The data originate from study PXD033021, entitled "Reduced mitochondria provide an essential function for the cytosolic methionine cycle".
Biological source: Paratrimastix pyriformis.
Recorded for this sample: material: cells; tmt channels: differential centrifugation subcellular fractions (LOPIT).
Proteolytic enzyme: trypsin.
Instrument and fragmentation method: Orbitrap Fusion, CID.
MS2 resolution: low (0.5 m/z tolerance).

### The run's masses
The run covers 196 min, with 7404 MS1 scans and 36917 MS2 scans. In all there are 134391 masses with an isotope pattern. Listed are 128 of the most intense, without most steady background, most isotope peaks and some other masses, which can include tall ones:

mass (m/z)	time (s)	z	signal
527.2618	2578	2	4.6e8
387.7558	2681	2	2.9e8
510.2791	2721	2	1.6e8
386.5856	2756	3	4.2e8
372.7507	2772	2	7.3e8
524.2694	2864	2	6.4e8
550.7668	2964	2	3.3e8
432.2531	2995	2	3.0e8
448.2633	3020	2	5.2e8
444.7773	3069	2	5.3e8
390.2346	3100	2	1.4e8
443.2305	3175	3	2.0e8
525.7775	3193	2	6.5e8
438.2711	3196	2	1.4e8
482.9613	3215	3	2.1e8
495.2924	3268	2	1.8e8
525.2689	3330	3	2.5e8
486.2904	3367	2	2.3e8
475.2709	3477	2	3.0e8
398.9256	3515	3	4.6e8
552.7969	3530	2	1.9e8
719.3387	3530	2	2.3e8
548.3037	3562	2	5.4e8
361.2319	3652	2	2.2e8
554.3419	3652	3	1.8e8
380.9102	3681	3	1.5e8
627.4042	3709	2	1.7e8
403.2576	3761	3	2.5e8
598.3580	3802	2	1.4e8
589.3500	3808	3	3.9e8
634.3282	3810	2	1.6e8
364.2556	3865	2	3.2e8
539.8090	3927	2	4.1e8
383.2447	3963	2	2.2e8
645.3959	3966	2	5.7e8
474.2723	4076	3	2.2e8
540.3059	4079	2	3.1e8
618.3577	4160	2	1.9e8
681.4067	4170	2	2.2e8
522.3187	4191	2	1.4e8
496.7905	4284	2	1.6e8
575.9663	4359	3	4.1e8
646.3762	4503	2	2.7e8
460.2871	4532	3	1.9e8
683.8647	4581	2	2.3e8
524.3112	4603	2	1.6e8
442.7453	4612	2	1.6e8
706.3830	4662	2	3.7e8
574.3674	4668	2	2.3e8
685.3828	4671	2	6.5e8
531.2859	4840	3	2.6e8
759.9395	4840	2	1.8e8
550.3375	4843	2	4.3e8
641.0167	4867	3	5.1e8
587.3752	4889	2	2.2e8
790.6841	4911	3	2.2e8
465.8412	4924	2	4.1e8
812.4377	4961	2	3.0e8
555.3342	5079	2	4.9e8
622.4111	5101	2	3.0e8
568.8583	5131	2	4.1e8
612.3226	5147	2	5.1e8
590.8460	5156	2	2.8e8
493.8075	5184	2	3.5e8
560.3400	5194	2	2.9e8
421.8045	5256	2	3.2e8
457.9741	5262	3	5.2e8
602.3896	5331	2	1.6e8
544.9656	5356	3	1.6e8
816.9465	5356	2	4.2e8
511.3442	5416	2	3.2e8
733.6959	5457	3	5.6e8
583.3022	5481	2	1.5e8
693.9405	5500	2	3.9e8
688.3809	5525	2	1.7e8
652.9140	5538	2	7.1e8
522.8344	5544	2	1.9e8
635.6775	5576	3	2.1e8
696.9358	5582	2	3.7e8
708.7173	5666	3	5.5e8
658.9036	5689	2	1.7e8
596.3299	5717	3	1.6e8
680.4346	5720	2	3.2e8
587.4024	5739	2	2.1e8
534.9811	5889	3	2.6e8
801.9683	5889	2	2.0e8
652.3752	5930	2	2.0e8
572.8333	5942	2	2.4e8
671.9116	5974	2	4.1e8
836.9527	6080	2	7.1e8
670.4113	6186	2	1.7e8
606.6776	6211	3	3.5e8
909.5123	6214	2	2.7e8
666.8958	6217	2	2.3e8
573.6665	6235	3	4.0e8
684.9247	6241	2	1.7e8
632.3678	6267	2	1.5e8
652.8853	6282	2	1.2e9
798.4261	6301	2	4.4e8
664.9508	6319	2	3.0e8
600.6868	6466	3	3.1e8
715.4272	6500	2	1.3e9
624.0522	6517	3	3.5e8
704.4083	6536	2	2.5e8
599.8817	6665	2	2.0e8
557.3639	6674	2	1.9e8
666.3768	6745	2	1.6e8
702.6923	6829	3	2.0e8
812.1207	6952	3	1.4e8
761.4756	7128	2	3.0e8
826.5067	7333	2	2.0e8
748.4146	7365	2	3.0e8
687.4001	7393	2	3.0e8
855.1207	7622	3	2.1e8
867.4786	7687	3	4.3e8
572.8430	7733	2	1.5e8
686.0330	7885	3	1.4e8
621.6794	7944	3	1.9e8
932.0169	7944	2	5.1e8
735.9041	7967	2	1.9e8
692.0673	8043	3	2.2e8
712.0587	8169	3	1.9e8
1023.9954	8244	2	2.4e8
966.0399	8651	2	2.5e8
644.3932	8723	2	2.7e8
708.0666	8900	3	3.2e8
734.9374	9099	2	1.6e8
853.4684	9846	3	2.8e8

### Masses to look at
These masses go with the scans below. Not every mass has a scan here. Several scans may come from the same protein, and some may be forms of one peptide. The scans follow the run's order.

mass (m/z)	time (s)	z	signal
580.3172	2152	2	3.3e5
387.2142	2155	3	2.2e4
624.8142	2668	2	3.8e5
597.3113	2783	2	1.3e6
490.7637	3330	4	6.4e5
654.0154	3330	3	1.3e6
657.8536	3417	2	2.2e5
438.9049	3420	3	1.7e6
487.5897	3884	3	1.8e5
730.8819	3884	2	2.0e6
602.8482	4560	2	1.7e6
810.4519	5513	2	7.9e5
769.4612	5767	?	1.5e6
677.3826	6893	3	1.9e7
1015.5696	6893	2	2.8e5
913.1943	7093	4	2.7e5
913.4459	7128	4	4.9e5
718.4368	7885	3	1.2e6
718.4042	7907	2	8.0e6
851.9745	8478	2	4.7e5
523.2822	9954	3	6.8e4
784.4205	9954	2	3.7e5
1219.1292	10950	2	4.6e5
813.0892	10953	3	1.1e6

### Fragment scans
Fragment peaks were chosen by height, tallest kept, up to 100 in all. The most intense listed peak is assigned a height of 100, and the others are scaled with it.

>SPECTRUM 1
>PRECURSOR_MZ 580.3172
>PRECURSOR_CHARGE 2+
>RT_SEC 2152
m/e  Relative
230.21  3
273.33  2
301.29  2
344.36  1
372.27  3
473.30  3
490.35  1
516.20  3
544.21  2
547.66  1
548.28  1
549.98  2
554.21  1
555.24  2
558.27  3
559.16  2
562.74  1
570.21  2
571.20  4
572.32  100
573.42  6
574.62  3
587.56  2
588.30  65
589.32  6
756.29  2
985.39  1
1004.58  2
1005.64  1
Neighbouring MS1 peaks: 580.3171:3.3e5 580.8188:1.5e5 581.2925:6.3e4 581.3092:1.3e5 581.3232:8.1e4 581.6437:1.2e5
Proposed sequence: [TMT6plex]-AATDPATQR, 0.99
Source protein: Methionyl-tRNA synthetase (PAPYR_8011, A0ABQ8UIQ8)
Peak labels:
m/z 572.32: y5
m/z 588.30: b4
m/z 573.42: y5 13C
m/z 589.32: b4 13C
m/z 473.30: b3
m/z 372.27: b2
m/z 301.29: b1
m/z 570.21: b4-H2O

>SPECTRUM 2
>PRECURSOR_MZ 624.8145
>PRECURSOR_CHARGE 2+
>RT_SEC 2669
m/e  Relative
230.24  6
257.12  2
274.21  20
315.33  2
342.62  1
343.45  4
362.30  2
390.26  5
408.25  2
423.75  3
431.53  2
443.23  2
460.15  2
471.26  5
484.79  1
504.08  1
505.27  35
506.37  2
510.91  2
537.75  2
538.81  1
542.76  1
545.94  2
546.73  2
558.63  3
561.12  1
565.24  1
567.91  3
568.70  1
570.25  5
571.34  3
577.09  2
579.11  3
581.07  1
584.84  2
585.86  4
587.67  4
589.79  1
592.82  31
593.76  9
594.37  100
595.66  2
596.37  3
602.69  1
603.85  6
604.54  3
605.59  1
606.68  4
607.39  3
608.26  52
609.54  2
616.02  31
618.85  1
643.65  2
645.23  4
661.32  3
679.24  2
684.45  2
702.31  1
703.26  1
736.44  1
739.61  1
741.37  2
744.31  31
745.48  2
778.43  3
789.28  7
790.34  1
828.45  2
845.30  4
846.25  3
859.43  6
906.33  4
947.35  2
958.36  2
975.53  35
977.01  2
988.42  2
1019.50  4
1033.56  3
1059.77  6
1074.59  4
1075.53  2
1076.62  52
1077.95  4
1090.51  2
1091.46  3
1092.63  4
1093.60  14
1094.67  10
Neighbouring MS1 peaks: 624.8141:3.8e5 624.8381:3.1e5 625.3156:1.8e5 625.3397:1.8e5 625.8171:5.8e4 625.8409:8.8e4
Proposed sequence: [TMT6plex]-C[Carbamidomethyl]DVGQGEVR, 0.99
Source protein: Methionyl-tRNA synthetase (PAPYR_8011, A0ABQ8UIQ8)
Peak labels:
m/z 505.27: b2
m/z 975.53: b7
m/z 616.02: precursor-H2O 2+
m/z 744.31: y7
m/z 274.21: y2
m/z 789.28: b5
m/z 859.43: y8
m/z 390.26: b1
m/z 570.25: y5-H2O
m/z 1074.59: b8
m/z 645.23: y6
m/z 661.32: b4
m/z 745.48: y7 13C
m/z 958.36: b7-NH3
m/z 828.45: b6-H2O
m/z 506.37: b2 13C
m/z 1075.53: b8 13C
m/z 790.34: b5 13C

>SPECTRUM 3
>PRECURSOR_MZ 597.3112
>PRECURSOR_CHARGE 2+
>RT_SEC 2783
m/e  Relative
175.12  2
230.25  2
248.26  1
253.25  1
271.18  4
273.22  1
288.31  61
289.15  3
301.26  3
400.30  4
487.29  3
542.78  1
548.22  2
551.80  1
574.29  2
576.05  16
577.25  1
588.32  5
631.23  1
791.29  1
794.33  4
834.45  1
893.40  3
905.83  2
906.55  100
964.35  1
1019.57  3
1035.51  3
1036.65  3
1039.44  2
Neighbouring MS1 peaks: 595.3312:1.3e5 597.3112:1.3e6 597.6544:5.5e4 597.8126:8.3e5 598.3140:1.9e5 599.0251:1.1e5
Proposed sequence: [TMT6plex]-AVSSGC[Carbamidomethyl]DIR, 0.99
Source protein: EGF-like domain-containing protein (PAPYR_5067, A0ABQ8UM10)
Peak labels:
m/z 906.55: b7
m/z 288.31: y2
m/z 588.32: precursor-H2O 2+
m/z 400.30: b2
m/z 794.33: y7
m/z 271.18: y2-NH3
m/z 1019.57: b8
m/z 893.40: y8
m/z 301.26: b1
m/z 487.29: b3
m/z 175.12: y1
m/z 574.29: b4
m/z 273.22: a1

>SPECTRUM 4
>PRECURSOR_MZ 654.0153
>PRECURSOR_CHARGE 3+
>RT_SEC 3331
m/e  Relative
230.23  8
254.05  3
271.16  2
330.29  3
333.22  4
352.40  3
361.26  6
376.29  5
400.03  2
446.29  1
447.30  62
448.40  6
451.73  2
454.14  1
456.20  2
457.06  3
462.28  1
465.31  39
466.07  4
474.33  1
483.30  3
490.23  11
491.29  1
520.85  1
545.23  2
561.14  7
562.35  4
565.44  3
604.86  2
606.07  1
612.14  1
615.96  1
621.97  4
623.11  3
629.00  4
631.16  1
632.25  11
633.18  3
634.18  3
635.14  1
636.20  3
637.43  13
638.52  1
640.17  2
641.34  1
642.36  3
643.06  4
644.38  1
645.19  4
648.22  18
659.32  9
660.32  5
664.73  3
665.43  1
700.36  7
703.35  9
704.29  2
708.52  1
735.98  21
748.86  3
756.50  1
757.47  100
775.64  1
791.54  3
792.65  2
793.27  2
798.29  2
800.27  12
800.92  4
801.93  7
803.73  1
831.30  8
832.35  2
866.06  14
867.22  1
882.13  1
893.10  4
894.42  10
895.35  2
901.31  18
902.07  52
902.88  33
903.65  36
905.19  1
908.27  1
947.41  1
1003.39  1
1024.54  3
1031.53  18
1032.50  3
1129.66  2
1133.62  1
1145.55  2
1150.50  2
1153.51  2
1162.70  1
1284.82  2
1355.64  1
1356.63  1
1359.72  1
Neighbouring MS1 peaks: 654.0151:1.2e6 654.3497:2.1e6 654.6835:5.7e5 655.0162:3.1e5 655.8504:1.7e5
Proposed sequence: [TMT6plex]-MEAAAQAENRPDAK[TMT6plex], 0.99
Source protein: Rubrerythrin family protein (PAPYR_10151, A0ABQ8U6J6)
Peak labels:
m/z 757.47: b12 2+
m/z 447.30: y2
m/z 465.31: y6 2+
m/z 735.98: y12 2+
m/z 1031.53: b8
m/z 648.22: precursor-H2O 3+
m/z 800.27: y13 2+
m/z 632.25: b4
m/z 490.23: b2
m/z 703.35: b5
m/z 659.32: y4
m/z 831.30: b6
m/z 561.14: b3
m/z 448.40: y2 13C
m/z 361.26: b1
m/z 660.32: y4 13C
m/z 376.29: y1
m/z 333.22: a1
m/z 565.44: y8 2+
m/z 633.18: b4 13C
m/z 1032.50: b8 13C
m/z 330.29: y4 2+
m/z 545.23: y3-NH3
m/z 704.29: b5 13C
m/z 832.35: b6 13C
m/z 491.29: b2 13C

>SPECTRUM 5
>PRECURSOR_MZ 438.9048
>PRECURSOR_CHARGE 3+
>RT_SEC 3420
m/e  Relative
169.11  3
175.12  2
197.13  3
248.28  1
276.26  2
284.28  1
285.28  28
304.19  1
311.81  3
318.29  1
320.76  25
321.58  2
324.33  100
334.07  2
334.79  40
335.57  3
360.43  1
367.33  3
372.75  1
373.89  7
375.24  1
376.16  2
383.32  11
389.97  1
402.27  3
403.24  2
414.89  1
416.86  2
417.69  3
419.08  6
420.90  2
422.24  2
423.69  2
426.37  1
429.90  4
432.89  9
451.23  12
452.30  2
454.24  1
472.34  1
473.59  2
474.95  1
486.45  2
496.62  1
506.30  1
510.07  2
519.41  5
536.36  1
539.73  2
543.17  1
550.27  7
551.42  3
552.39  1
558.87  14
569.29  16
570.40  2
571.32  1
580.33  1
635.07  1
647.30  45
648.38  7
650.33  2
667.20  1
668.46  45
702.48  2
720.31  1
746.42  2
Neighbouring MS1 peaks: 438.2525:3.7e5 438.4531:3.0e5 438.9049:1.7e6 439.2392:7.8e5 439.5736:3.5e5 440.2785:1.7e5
Proposed sequence: [TMT6plex]-HSDVPVFER, 0.99
Source protein: Nucleolar protein of 40 kDa (PAPYR_7831, A0ABQ8UBZ8)
Peak labels:
m/z 324.33: y5 2+
m/z 647.30: y5
m/z 668.46: b4
m/z 334.79: b4 2+
m/z 285.28: b3 2+
m/z 569.29: b3
m/z 451.23: y3
m/z 383.32: b5 2+
m/z 550.27: y4
m/z 648.38: y5 13C
m/z 373.89: y6 2+
m/z 551.42: y4 13C
m/z 367.33: b1
m/z 423.69: b6-H2O 2+
m/z 422.24: y7-H2O 2+
m/z 175.12: y1
m/z 452.30: y3 13C
m/z 570.40: b3 13C

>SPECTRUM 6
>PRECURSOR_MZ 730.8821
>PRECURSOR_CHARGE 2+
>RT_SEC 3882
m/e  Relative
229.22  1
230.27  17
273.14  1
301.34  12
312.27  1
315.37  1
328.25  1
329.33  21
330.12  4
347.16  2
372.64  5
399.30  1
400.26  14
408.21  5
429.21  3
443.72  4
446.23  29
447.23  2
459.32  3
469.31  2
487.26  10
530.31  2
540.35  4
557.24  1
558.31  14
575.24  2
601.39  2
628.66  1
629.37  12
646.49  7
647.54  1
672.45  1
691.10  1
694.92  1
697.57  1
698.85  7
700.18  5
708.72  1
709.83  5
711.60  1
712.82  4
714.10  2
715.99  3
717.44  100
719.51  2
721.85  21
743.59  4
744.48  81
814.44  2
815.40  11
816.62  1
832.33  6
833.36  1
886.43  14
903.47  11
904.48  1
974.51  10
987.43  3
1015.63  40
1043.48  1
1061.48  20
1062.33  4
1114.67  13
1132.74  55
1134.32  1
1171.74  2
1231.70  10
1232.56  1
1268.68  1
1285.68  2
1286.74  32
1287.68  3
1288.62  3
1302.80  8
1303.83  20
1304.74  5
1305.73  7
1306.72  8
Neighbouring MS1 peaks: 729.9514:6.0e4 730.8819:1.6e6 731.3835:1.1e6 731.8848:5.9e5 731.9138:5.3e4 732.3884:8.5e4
Proposed sequence: [TMT6plex]-VASAADAAEVGDR, 0.99
Source protein: Nucleolar protein of 40 kDa (PAPYR_7831, A0ABQ8UBZ8)
Peak labels:
m/z 717.44: y7
m/z 744.48: b6
m/z 1132.74: y12
m/z 1015.63: b9
m/z 1286.74: b12
m/z 446.23: y4
m/z 329.33: b1
m/z 721.85: precursor-H2O 2+
m/z 1061.48: y11
m/z 400.26: b2
m/z 558.31: b4
m/z 886.43: b8 or y9-NH3
m/z 1114.67: b10
m/z 629.37: b5
m/z 301.34: a1
m/z 815.40: b7
m/z 903.47: y9
m/z 487.26: b3
m/z 974.51: y10
m/z 646.49: y6
m/z 832.33: y8
m/z 1062.33: y11 13C
m/z 540.35: b4-H2O
m/z 1287.68: b12 13C
m/z 429.21: y4-NH3
m/z 459.32: a3
m/z 530.31: a4
m/z 575.24: y5
m/z 469.31: b3-H2O
m/z 814.44: y8-H2O
m/z 447.23: y4 13C
m/z 904.48: y9 13C
m/z 833.36: y8 13C
m/z 647.54: y6 13C

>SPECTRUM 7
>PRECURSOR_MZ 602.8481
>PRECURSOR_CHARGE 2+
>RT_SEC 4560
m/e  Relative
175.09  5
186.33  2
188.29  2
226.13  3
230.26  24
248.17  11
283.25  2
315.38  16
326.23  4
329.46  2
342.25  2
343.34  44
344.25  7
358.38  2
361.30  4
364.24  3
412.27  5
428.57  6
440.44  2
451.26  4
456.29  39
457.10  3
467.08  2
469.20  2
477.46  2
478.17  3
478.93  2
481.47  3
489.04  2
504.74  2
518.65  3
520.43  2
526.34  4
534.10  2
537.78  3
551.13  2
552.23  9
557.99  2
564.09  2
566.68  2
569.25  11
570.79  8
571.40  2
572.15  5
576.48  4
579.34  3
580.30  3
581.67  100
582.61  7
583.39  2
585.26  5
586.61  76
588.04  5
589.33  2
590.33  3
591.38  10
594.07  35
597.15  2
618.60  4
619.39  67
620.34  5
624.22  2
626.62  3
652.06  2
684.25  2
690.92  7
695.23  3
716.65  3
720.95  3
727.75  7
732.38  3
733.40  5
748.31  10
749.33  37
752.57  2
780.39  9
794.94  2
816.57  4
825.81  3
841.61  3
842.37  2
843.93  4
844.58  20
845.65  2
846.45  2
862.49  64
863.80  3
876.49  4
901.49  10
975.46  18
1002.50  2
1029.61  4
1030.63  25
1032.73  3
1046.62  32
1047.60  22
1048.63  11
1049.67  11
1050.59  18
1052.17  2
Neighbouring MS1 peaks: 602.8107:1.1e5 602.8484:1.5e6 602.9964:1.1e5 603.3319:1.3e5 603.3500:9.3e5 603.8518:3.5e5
Proposed sequence: [TMT6plex]-LLYPQGER, 0.99
Source protein: EGF-like domain-containing protein (PAPYR_5067, A0ABQ8UM10)
Peak labels:
m/z 586.61: y5
m/z 619.39: b3
m/z 862.49: y7
m/z 343.34: b1
m/z 456.29: b2
m/z 749.33: y6
m/z 594.07: precursor-H2O 2+
m/z 1030.63: b7
m/z 844.58: b5
m/z 315.38: a1
m/z 569.25: y5-NH3
m/z 901.49: b6
m/z 591.38: a3
m/z 620.34: b3 13C
m/z 175.09: y1
m/z 361.30: y3
m/z 732.38: y6-NH3
m/z 457.10: b2 13C
m/z 845.65: b5 13C

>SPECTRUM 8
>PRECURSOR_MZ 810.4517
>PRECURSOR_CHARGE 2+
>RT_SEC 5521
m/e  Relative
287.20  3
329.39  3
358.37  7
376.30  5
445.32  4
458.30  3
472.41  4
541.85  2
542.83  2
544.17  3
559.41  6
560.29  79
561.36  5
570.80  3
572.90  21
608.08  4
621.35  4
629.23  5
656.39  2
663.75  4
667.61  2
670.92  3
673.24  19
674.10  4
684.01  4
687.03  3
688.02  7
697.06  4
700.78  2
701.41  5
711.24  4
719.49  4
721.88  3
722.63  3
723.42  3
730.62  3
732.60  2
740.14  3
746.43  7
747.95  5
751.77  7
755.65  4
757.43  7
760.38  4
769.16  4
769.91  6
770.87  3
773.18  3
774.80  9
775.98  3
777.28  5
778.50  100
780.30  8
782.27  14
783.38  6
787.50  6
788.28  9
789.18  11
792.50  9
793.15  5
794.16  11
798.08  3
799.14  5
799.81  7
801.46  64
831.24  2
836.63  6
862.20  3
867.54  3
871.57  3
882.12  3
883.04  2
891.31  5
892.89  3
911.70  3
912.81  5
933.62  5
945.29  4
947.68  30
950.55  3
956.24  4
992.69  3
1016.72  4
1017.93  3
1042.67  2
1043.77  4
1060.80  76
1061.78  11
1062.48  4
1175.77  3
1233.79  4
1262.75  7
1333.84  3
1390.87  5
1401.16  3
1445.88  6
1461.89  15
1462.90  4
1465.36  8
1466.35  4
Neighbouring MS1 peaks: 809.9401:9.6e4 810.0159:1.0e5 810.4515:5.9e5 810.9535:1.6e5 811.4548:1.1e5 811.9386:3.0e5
Proposed sequence: [TMT6plex]-GASDLPYQTAIVR, 0.99
Source protein: EGF-like domain-containing protein (PAPYR_5067, A0ABQ8UM10)
Peak labels:
m/z 560.29: b4
m/z 1060.80: y9
m/z 801.46: precursor-H2O 2+
m/z 947.68: y8
m/z 673.24: b5
m/z 1262.75: y11
m/z 358.37: b2
m/z 559.41: y5
m/z 1445.88: b12
m/z 561.36: b4 13C
m/z 933.62: b7
m/z 445.32: b3
m/z 1233.79: b10
m/z 674.10: b5 13C
m/z 1333.84: y12
m/z 458.30: y4
m/z 1175.77: y10
m/z 287.20: b1
m/z 1042.67: y9-H2O

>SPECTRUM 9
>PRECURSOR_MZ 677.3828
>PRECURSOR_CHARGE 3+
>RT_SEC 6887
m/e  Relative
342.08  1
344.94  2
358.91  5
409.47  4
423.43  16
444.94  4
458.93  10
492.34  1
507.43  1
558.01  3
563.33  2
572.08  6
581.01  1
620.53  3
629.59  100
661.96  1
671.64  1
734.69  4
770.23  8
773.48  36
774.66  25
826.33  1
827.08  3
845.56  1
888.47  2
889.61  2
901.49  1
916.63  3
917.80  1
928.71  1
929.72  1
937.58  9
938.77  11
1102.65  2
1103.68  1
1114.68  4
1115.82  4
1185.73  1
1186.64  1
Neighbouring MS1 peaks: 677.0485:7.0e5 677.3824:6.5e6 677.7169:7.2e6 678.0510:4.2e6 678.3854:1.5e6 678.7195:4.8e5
Proposed sequence: [TMT6plex]-K[TMT6plex]EEAPEDPLALFGR, 0.99
Source protein: Methionyl-tRNA synthetase (PAPYR_8011, A0ABQ8UIQ8)
Peak labels:
m/z 629.59: b7 2+
m/z 773.48: y7
m/z 423.43: b3 2+
m/z 458.93: b4 2+
m/z 770.23: b10 2+
m/z 572.08: b6 2+
m/z 358.91: b2 2+
m/z 444.94: y8 2+
m/z 734.69: b9 2+
m/z 916.63: b4
m/z 558.01: y10 2+
m/z 620.53: b7-H2O 2+
m/z 888.47: y8
m/z 917.80: b4 13C
m/z 845.56: b3

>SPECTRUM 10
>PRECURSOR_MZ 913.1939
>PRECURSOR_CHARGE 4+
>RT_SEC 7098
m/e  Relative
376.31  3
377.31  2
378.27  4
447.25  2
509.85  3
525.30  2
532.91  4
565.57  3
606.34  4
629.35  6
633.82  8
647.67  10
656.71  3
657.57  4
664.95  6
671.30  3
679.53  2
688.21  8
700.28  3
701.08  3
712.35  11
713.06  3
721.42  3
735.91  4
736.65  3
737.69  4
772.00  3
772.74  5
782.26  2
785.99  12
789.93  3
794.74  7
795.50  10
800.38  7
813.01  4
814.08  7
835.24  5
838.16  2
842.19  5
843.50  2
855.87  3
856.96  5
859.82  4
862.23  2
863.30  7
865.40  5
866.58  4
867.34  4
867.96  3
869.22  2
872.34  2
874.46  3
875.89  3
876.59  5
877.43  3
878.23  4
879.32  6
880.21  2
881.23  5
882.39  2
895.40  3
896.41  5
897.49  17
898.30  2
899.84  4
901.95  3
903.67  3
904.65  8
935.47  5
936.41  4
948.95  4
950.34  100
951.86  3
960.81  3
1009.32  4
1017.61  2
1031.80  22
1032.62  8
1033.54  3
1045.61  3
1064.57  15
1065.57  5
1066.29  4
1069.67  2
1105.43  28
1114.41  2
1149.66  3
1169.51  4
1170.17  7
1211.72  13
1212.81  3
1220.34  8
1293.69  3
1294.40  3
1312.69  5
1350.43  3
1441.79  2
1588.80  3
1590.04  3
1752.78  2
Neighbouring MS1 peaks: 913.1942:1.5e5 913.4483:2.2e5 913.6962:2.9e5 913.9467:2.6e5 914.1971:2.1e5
Proposed sequence: [TMT6plex]-ALAGETYEFTEM[Oxidation]YPAMEAAAQAENRPDAK[TMT6plex], 0.99
Source protein: Rubrerythrin family protein (PAPYR_10151, A0ABQ8U6J6)
Peak labels:
m/z 950.34: y16 2+
m/z 1105.43: y18 2+
m/z 1031.80: y17 2+
m/z 1064.57: b8
m/z 785.99: b12-H2O 2+
m/z 1065.57: b8 13C
m/z 1312.69: b10
m/z 935.47: b7
m/z 1169.51: y19 2+
m/z 936.41: b7 13C
m/z 376.31: y1
m/z 1588.80: b12
m/z 1293.69: y21 2+
m/z 671.30: b5
m/z 1441.79: b11
m/z 447.25: y2

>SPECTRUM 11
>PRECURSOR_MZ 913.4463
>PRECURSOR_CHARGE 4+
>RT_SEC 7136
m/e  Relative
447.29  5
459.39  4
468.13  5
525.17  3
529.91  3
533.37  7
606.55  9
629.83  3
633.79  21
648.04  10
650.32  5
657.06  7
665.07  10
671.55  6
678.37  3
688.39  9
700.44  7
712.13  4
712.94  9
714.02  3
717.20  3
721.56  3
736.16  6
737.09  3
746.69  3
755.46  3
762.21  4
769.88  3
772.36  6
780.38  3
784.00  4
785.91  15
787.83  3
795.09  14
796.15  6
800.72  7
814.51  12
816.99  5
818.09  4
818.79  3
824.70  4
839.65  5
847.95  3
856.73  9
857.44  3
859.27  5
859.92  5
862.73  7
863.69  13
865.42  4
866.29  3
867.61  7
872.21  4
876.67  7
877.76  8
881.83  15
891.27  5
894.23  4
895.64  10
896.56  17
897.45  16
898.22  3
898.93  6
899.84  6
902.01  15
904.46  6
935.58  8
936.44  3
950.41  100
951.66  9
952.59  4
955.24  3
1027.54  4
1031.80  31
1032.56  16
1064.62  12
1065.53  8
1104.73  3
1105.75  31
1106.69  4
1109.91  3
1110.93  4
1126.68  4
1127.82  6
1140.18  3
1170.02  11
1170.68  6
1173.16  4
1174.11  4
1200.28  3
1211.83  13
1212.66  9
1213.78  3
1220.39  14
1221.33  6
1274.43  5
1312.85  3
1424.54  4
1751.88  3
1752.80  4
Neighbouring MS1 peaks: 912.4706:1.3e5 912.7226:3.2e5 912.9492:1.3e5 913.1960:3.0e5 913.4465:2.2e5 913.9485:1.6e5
Proposed sequence: [TMT6plex]-ALAGETYEFTEM[Oxidation]YPAMEAAAQAENRPDAK[TMT6plex] selected as M+1, 0.75 or [TMT6plex]-ALAGETYEFTEM[Oxidation]YPAMEAAAQAEN[Deamidated]RPDAK[TMT6plex], 0.15 or [TMT6plex]-ALAGETYEFTEM[Oxidation]YPAMEAAAQ[Deamidated]AENRPDAK[TMT6plex], 0.05
Source protein: Rubrerythrin family protein (PAPYR_10151, A0ABQ8U6J6)
Peak labels under the best match:
m/z 950.41: y16 2+
m/z 1031.80: y17 2+
m/z 633.79: y16 3+
m/z 1220.39: y20 2+
m/z 795.09: b12 2+
m/z 1211.83: b9 or y20-NH3 2+
m/z 1064.62: b8
m/z 1170.02: y19 2+
m/z 665.07: y10 2+
m/z 688.39: y17 3+
m/z 951.66: b15-H2O 2+
m/z 606.55: b9 2+
m/z 935.58: b7
m/z 1065.53: b8 13C
m/z 772.36: b6
m/z 671.55: b5
m/z 447.29: y2
m/z 1752.80: b13 13C
m/z 936.44: b7 13C
m/z 1751.88: b13
m/z 1312.85: b10

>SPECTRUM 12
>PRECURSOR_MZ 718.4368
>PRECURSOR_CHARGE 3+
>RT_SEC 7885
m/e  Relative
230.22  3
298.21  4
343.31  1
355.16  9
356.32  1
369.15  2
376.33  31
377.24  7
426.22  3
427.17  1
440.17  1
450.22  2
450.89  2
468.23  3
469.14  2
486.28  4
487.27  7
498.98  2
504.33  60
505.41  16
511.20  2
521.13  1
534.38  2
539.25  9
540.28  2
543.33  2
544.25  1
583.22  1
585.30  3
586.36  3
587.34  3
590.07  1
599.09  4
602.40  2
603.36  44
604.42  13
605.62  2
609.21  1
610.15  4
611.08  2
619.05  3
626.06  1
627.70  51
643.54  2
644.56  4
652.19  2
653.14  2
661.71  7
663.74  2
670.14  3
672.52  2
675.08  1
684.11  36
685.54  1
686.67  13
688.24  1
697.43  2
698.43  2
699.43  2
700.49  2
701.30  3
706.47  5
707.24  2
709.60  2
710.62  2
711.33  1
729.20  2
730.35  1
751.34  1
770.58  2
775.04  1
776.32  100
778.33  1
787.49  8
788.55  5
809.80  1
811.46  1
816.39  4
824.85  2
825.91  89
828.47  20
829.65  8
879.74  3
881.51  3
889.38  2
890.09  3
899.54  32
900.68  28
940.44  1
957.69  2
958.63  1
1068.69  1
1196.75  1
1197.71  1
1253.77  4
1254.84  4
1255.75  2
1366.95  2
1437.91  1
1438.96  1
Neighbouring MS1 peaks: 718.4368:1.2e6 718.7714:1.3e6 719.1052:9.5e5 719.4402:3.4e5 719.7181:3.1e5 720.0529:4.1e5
Proposed sequence: [TMT6plex]-ITVEGVAPAEGLAIVQK[TMT6plex], 0.99
Source protein: Methionyl-tRNA synthetase (PAPYR_8011, A0ABQ8UIQ8)
Peak labels:
m/z 776.32: b14 2+
m/z 825.91: b15 2+
m/z 504.33: y2
m/z 627.70: b11 2+ or y10 2+
m/z 603.36: y3
m/z 684.11: b12 2+
m/z 899.54: b7
m/z 376.33: y1
m/z 828.47: b6
m/z 505.41: y2 13C
m/z 604.42: y3 13C
m/z 829.65: b6 13C
m/z 787.49: y5
m/z 377.24: y1 13C
m/z 487.27: y2-NH3
m/z 788.55: y5 13C
m/z 486.28: y2-H2O
m/z 1253.77: b11
m/z 599.09: b10 2+
m/z 426.22: b2-H2O
m/z 586.36: y3-NH3
m/z 585.30: y3-H2O
m/z 881.51: b7-H2O
m/z 957.69: y7
m/z 699.43: y4-NH3
m/z 958.63: y7 13C
m/z 427.17: b2-H2O 13C

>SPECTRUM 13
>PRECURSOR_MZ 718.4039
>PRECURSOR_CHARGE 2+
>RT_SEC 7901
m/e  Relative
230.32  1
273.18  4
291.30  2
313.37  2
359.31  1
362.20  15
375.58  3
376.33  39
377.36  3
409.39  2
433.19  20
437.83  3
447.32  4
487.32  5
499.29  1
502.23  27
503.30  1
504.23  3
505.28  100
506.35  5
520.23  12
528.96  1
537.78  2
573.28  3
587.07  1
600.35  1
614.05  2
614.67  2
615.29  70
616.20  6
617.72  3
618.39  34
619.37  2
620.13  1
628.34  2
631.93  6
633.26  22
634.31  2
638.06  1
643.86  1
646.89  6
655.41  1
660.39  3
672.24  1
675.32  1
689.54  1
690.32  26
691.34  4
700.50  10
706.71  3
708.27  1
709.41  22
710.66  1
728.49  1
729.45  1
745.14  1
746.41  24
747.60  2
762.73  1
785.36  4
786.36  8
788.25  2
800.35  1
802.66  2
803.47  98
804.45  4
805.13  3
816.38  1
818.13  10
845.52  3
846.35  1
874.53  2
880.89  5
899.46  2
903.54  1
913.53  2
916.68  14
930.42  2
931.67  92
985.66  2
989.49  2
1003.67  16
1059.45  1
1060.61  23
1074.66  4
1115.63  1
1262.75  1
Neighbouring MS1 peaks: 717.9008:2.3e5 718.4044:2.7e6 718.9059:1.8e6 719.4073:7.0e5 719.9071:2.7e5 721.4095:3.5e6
Proposed sequence: [Acetyl]-TFAASLGQIEK[TMT6plex], 0.99
Source protein: Methionyl-tRNA synthetase (PAPYR_8011, A0ABQ8UIQ8)
Peak labels:
m/z 505.28: y2
m/z 803.47: y5
m/z 931.67: b9
m/z 615.29: b6-H2O
m/z 376.33: y1
m/z 618.39: y3
m/z 502.23: b5-H2O
m/z 690.32: b7
m/z 746.41: y4
m/z 1060.61: b10
m/z 709.41: precursor-H2O 2+
m/z 633.26: b6
m/z 433.19: b4
m/z 1003.67: y7
m/z 362.20: b3
m/z 916.68: y6
m/z 520.23: b5
m/z 786.36: y5-NH3
m/z 616.20: b6-H2O 13C
m/z 646.89: y10 2+
m/z 506.35: y2 13C
m/z 487.32: y2-H2O
m/z 273.18: b2-H2O
m/z 804.45: y5 13C
m/z 1074.66: y8
m/z 691.34: b7 13C
m/z 573.28: y9 2+
m/z 377.36: y1 13C
m/z 537.78: y8 2+
m/z 619.37: y3 13C
m/z 634.31: b6 13C
m/z 747.60: y4 13C
m/z 503.30: b5-H2O 13C

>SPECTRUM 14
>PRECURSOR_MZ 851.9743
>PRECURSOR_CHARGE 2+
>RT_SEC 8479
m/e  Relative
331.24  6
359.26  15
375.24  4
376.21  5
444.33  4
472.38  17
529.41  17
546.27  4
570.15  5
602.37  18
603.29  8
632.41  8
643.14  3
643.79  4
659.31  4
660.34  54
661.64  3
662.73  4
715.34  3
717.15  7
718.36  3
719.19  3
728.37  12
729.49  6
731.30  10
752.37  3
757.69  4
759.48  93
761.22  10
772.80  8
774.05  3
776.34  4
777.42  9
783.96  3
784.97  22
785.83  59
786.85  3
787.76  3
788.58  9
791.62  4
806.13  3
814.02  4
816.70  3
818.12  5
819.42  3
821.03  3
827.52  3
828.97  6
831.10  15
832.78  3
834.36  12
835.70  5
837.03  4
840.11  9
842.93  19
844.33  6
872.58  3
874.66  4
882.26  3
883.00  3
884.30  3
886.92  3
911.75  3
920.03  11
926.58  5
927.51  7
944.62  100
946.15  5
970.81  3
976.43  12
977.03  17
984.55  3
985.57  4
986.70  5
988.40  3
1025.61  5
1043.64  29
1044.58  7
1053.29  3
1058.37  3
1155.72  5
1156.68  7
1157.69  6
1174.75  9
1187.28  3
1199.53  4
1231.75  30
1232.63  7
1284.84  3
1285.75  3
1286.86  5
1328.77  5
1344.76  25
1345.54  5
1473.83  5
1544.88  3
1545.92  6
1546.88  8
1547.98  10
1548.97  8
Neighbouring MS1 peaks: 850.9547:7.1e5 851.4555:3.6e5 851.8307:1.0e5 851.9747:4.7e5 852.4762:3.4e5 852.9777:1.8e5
Proposed sequence: [TMT6plex]-ELGMVPPVFELSR, 0.99
Source protein: Sir2 family protein (PAPYR_1829, A0ABQ8UUF3)
Peak labels:
m/z 944.62: y8
m/z 759.48: b5
m/z 660.34: b4
m/z 1231.75: y11
m/z 1043.64: y9
m/z 1344.76: y12
m/z 842.93: precursor-H2O 2+
m/z 529.41: b3
m/z 472.38: b2
m/z 359.26: b1
m/z 1174.75: y10
m/z 632.41: a4
m/z 1156.68: y10-H2O
m/z 1044.58: y9 13C
m/z 1232.63: y11 13C
m/z 927.51: y8-NH3
m/z 331.24: a1
m/z 1328.77: b10
m/z 1025.61: y9-H2O
m/z 926.58: y8-H2O
m/z 375.24: y3
m/z 444.33: a2

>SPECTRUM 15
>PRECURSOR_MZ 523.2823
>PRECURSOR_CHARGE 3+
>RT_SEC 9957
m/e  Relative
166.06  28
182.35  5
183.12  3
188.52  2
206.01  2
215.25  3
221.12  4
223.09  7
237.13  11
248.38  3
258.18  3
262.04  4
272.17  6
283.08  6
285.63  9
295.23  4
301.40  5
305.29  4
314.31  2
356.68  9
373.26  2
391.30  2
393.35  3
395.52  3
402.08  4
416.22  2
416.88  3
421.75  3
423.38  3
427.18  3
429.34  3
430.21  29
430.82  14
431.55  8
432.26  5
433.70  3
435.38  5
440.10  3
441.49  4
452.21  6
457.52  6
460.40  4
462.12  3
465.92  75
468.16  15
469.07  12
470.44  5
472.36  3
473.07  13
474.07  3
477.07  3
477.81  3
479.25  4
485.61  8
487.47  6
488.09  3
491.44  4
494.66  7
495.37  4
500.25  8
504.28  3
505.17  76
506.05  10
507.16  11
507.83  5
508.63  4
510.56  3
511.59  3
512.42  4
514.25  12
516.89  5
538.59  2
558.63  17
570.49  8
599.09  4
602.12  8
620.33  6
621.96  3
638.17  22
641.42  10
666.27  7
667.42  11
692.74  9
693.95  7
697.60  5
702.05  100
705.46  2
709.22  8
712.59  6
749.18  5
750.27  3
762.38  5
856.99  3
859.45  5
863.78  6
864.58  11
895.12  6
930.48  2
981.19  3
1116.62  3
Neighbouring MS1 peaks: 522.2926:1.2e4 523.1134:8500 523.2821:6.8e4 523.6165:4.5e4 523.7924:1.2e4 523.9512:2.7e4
Proposed sequence: [TMT6plex]-NLLAAFAGESQAF, 0.90
Source protein: Rubrerythrin family protein (PAPYR_10151, A0ABQ8U6J6)
Peak labels:
m/z 702.05: b12 2+
m/z 465.92: b7 2+
m/z 430.21: b6 2+
m/z 166.06: y1
m/z 638.17: y6
m/z 558.63: b9 2+
m/z 237.13: y2
m/z 641.42: b4
m/z 570.49: b3
m/z 709.22: y7
m/z 452.21: y4
m/z 859.45: b6
m/z 1116.62: b9
m/z 429.34: a2
m/z 930.48: b7

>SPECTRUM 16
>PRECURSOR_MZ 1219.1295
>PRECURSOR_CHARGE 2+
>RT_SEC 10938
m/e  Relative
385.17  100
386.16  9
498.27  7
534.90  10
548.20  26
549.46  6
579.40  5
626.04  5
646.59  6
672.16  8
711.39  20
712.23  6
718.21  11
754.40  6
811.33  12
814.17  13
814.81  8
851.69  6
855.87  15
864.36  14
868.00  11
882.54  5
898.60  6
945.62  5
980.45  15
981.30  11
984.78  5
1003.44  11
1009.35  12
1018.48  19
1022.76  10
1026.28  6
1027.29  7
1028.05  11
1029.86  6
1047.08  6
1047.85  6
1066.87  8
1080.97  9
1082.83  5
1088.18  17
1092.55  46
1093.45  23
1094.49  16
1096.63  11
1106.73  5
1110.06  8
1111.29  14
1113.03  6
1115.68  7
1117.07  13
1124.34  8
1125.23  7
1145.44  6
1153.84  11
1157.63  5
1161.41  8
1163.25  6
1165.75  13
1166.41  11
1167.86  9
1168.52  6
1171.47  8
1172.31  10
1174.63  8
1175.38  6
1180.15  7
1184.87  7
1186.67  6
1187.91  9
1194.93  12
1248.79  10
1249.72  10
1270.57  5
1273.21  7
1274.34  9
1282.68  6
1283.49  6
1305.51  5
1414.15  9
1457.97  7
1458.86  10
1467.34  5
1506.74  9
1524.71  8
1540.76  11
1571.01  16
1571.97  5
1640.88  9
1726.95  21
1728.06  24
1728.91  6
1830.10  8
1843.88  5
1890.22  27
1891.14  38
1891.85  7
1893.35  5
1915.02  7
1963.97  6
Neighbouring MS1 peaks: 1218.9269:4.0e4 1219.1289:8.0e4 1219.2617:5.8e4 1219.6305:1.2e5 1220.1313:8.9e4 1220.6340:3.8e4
Proposed sequence: [TMT6plex]-ASPDLLAEGTSWLGVYYPPTA, 0.90
Source protein: EGF-like domain-containing protein (PAPYR_5067, A0ABQ8UM10)
Peak labels:
m/z 385.17: y4
m/z 1891.14: b16 13C
m/z 1890.22: b16
m/z 548.20: y5
m/z 1728.06: b15 13C
m/z 1726.95: b15
m/z 711.39: y6
m/z 1571.01: b13
m/z 980.45: y9
m/z 1540.76: y14
m/z 981.30: y9 13C
m/z 1166.41: y10 or b10-H2O
m/z 386.16: y4 13C
m/z 1457.97: b12
m/z 712.23: y6 13C
m/z 1571.97: b13 13C

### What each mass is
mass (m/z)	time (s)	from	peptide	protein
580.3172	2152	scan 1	[TMT6plex]-AATDPATQR	Methionyl-tRNA synthetase (A0ABQ8UIQ8)
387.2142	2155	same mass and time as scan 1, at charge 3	[TMT6plex]-AATDPATQR	Methionyl-tRNA synthetase (A0ABQ8UIQ8)
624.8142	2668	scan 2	[TMT6plex]-C[Carbamidomethyl]DVGQGEVR	Methionyl-tRNA synthetase (A0ABQ8UIQ8)
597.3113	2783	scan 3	[TMT6plex]-AVSSGC[Carbamidomethyl]DIR	EGF-like domain-containing protein (A0ABQ8UM10)
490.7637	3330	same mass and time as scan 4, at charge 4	[TMT6plex]-MEAAAQAENRPDAK[TMT6plex]	Rubrerythrin family protein (A0ABQ8U6J6)
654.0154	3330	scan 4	[TMT6plex]-MEAAAQAENRPDAK[TMT6plex]	Rubrerythrin family protein (A0ABQ8U6J6)
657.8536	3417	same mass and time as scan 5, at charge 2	[TMT6plex]-HSDVPVFER	Nucleolar protein of 40 kDa (A0ABQ8UBZ8)
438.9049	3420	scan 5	[TMT6plex]-HSDVPVFER	Nucleolar protein of 40 kDa (A0ABQ8UBZ8)
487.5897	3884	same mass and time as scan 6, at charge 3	[TMT6plex]-VASAADAAEVGDR	Nucleolar protein of 40 kDa (A0ABQ8UBZ8)
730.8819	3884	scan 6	[TMT6plex]-VASAADAAEVGDR	Nucleolar protein of 40 kDa (A0ABQ8UBZ8)
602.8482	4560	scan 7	[TMT6plex]-LLYPQGER	EGF-like domain-containing protein (A0ABQ8UM10)
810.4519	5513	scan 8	[TMT6plex]-GASDLPYQTAIVR	EGF-like domain-containing protein (A0ABQ8UM10)
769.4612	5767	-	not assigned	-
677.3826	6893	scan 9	[TMT6plex]-K[TMT6plex]EEAPEDPLALFGR	Methionyl-tRNA synthetase (A0ABQ8UIQ8)
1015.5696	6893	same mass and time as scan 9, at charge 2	[TMT6plex]-K[TMT6plex]EEAPEDPLALFGR	Methionyl-tRNA synthetase (A0ABQ8UIQ8)
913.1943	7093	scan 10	[TMT6plex]-ALAGETYEFTEM[Oxidation]YPAMEAAAQAENRPDAK[TMT6plex]	Rubrerythrin family protein (A0ABQ8U6J6)
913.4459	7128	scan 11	[TMT6plex]-ALAGETYEFTEM[Oxidation]YPAMEAAAQAENRPDAK[TMT6plex] selected as M+1 (uncertain)	Rubrerythrin family protein (A0ABQ8U6J6)
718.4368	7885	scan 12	[TMT6plex]-ITVEGVAPAEGLAIVQK[TMT6plex]	Methionyl-tRNA synthetase (A0ABQ8UIQ8)
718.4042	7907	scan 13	[Acetyl]-TFAASLGQIEK[TMT6plex]	Methionyl-tRNA synthetase (A0ABQ8UIQ8)
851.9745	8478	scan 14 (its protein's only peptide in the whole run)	[TMT6plex]-ELGMVPPVFELSR	Sir2 family protein (A0ABQ8UUF3) (rests on one peptide)
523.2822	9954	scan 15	[TMT6plex]-NLLAAFAGESQAF	Rubrerythrin family protein (A0ABQ8U6J6)
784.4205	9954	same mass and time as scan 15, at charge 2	[TMT6plex]-NLLAAFAGESQAF	Rubrerythrin family protein (A0ABQ8U6J6)
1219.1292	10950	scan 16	[TMT6plex]-ASPDLLAEGTSWLGVYYPPTA	EGF-like domain-containing protein (A0ABQ8UM10)
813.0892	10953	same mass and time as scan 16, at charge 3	[TMT6plex]-ASPDLLAEGTSWLGVYYPPTA	EGF-like domain-containing protein (A0ABQ8UM10)

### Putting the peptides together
- Scans 1, 2, 9, 12 and 13: 5 peptides of Methionyl-tRNA synthetase (PAPYR_8011, A0ABQ8UIQ8). These scans cover residues 2-12, 124-137, 162-170, 212-220 and 236-252 of its 295 residues.
- Scans 3, 7, 8 and 16: 4 peptides of EGF-like domain-containing protein (PAPYR_5067, A0ABQ8UM10). These scans cover residues 142-175, 247-254 and 263-271 of its 463 residues.
- Scans 4, 10, 11 and 15: 3 peptides of Rubrerythrin family protein (PAPYR_10151, A0ABQ8U6J6). These scans cover residues 8-20 and 73-101 of its 170 residues.
- Scans 5 and 6: 2 peptides of Nucleolar protein of 40 kDa (PAPYR_7831, A0ABQ8UBZ8). These scans cover residues 75-87 and 457-465 of its 618 residues.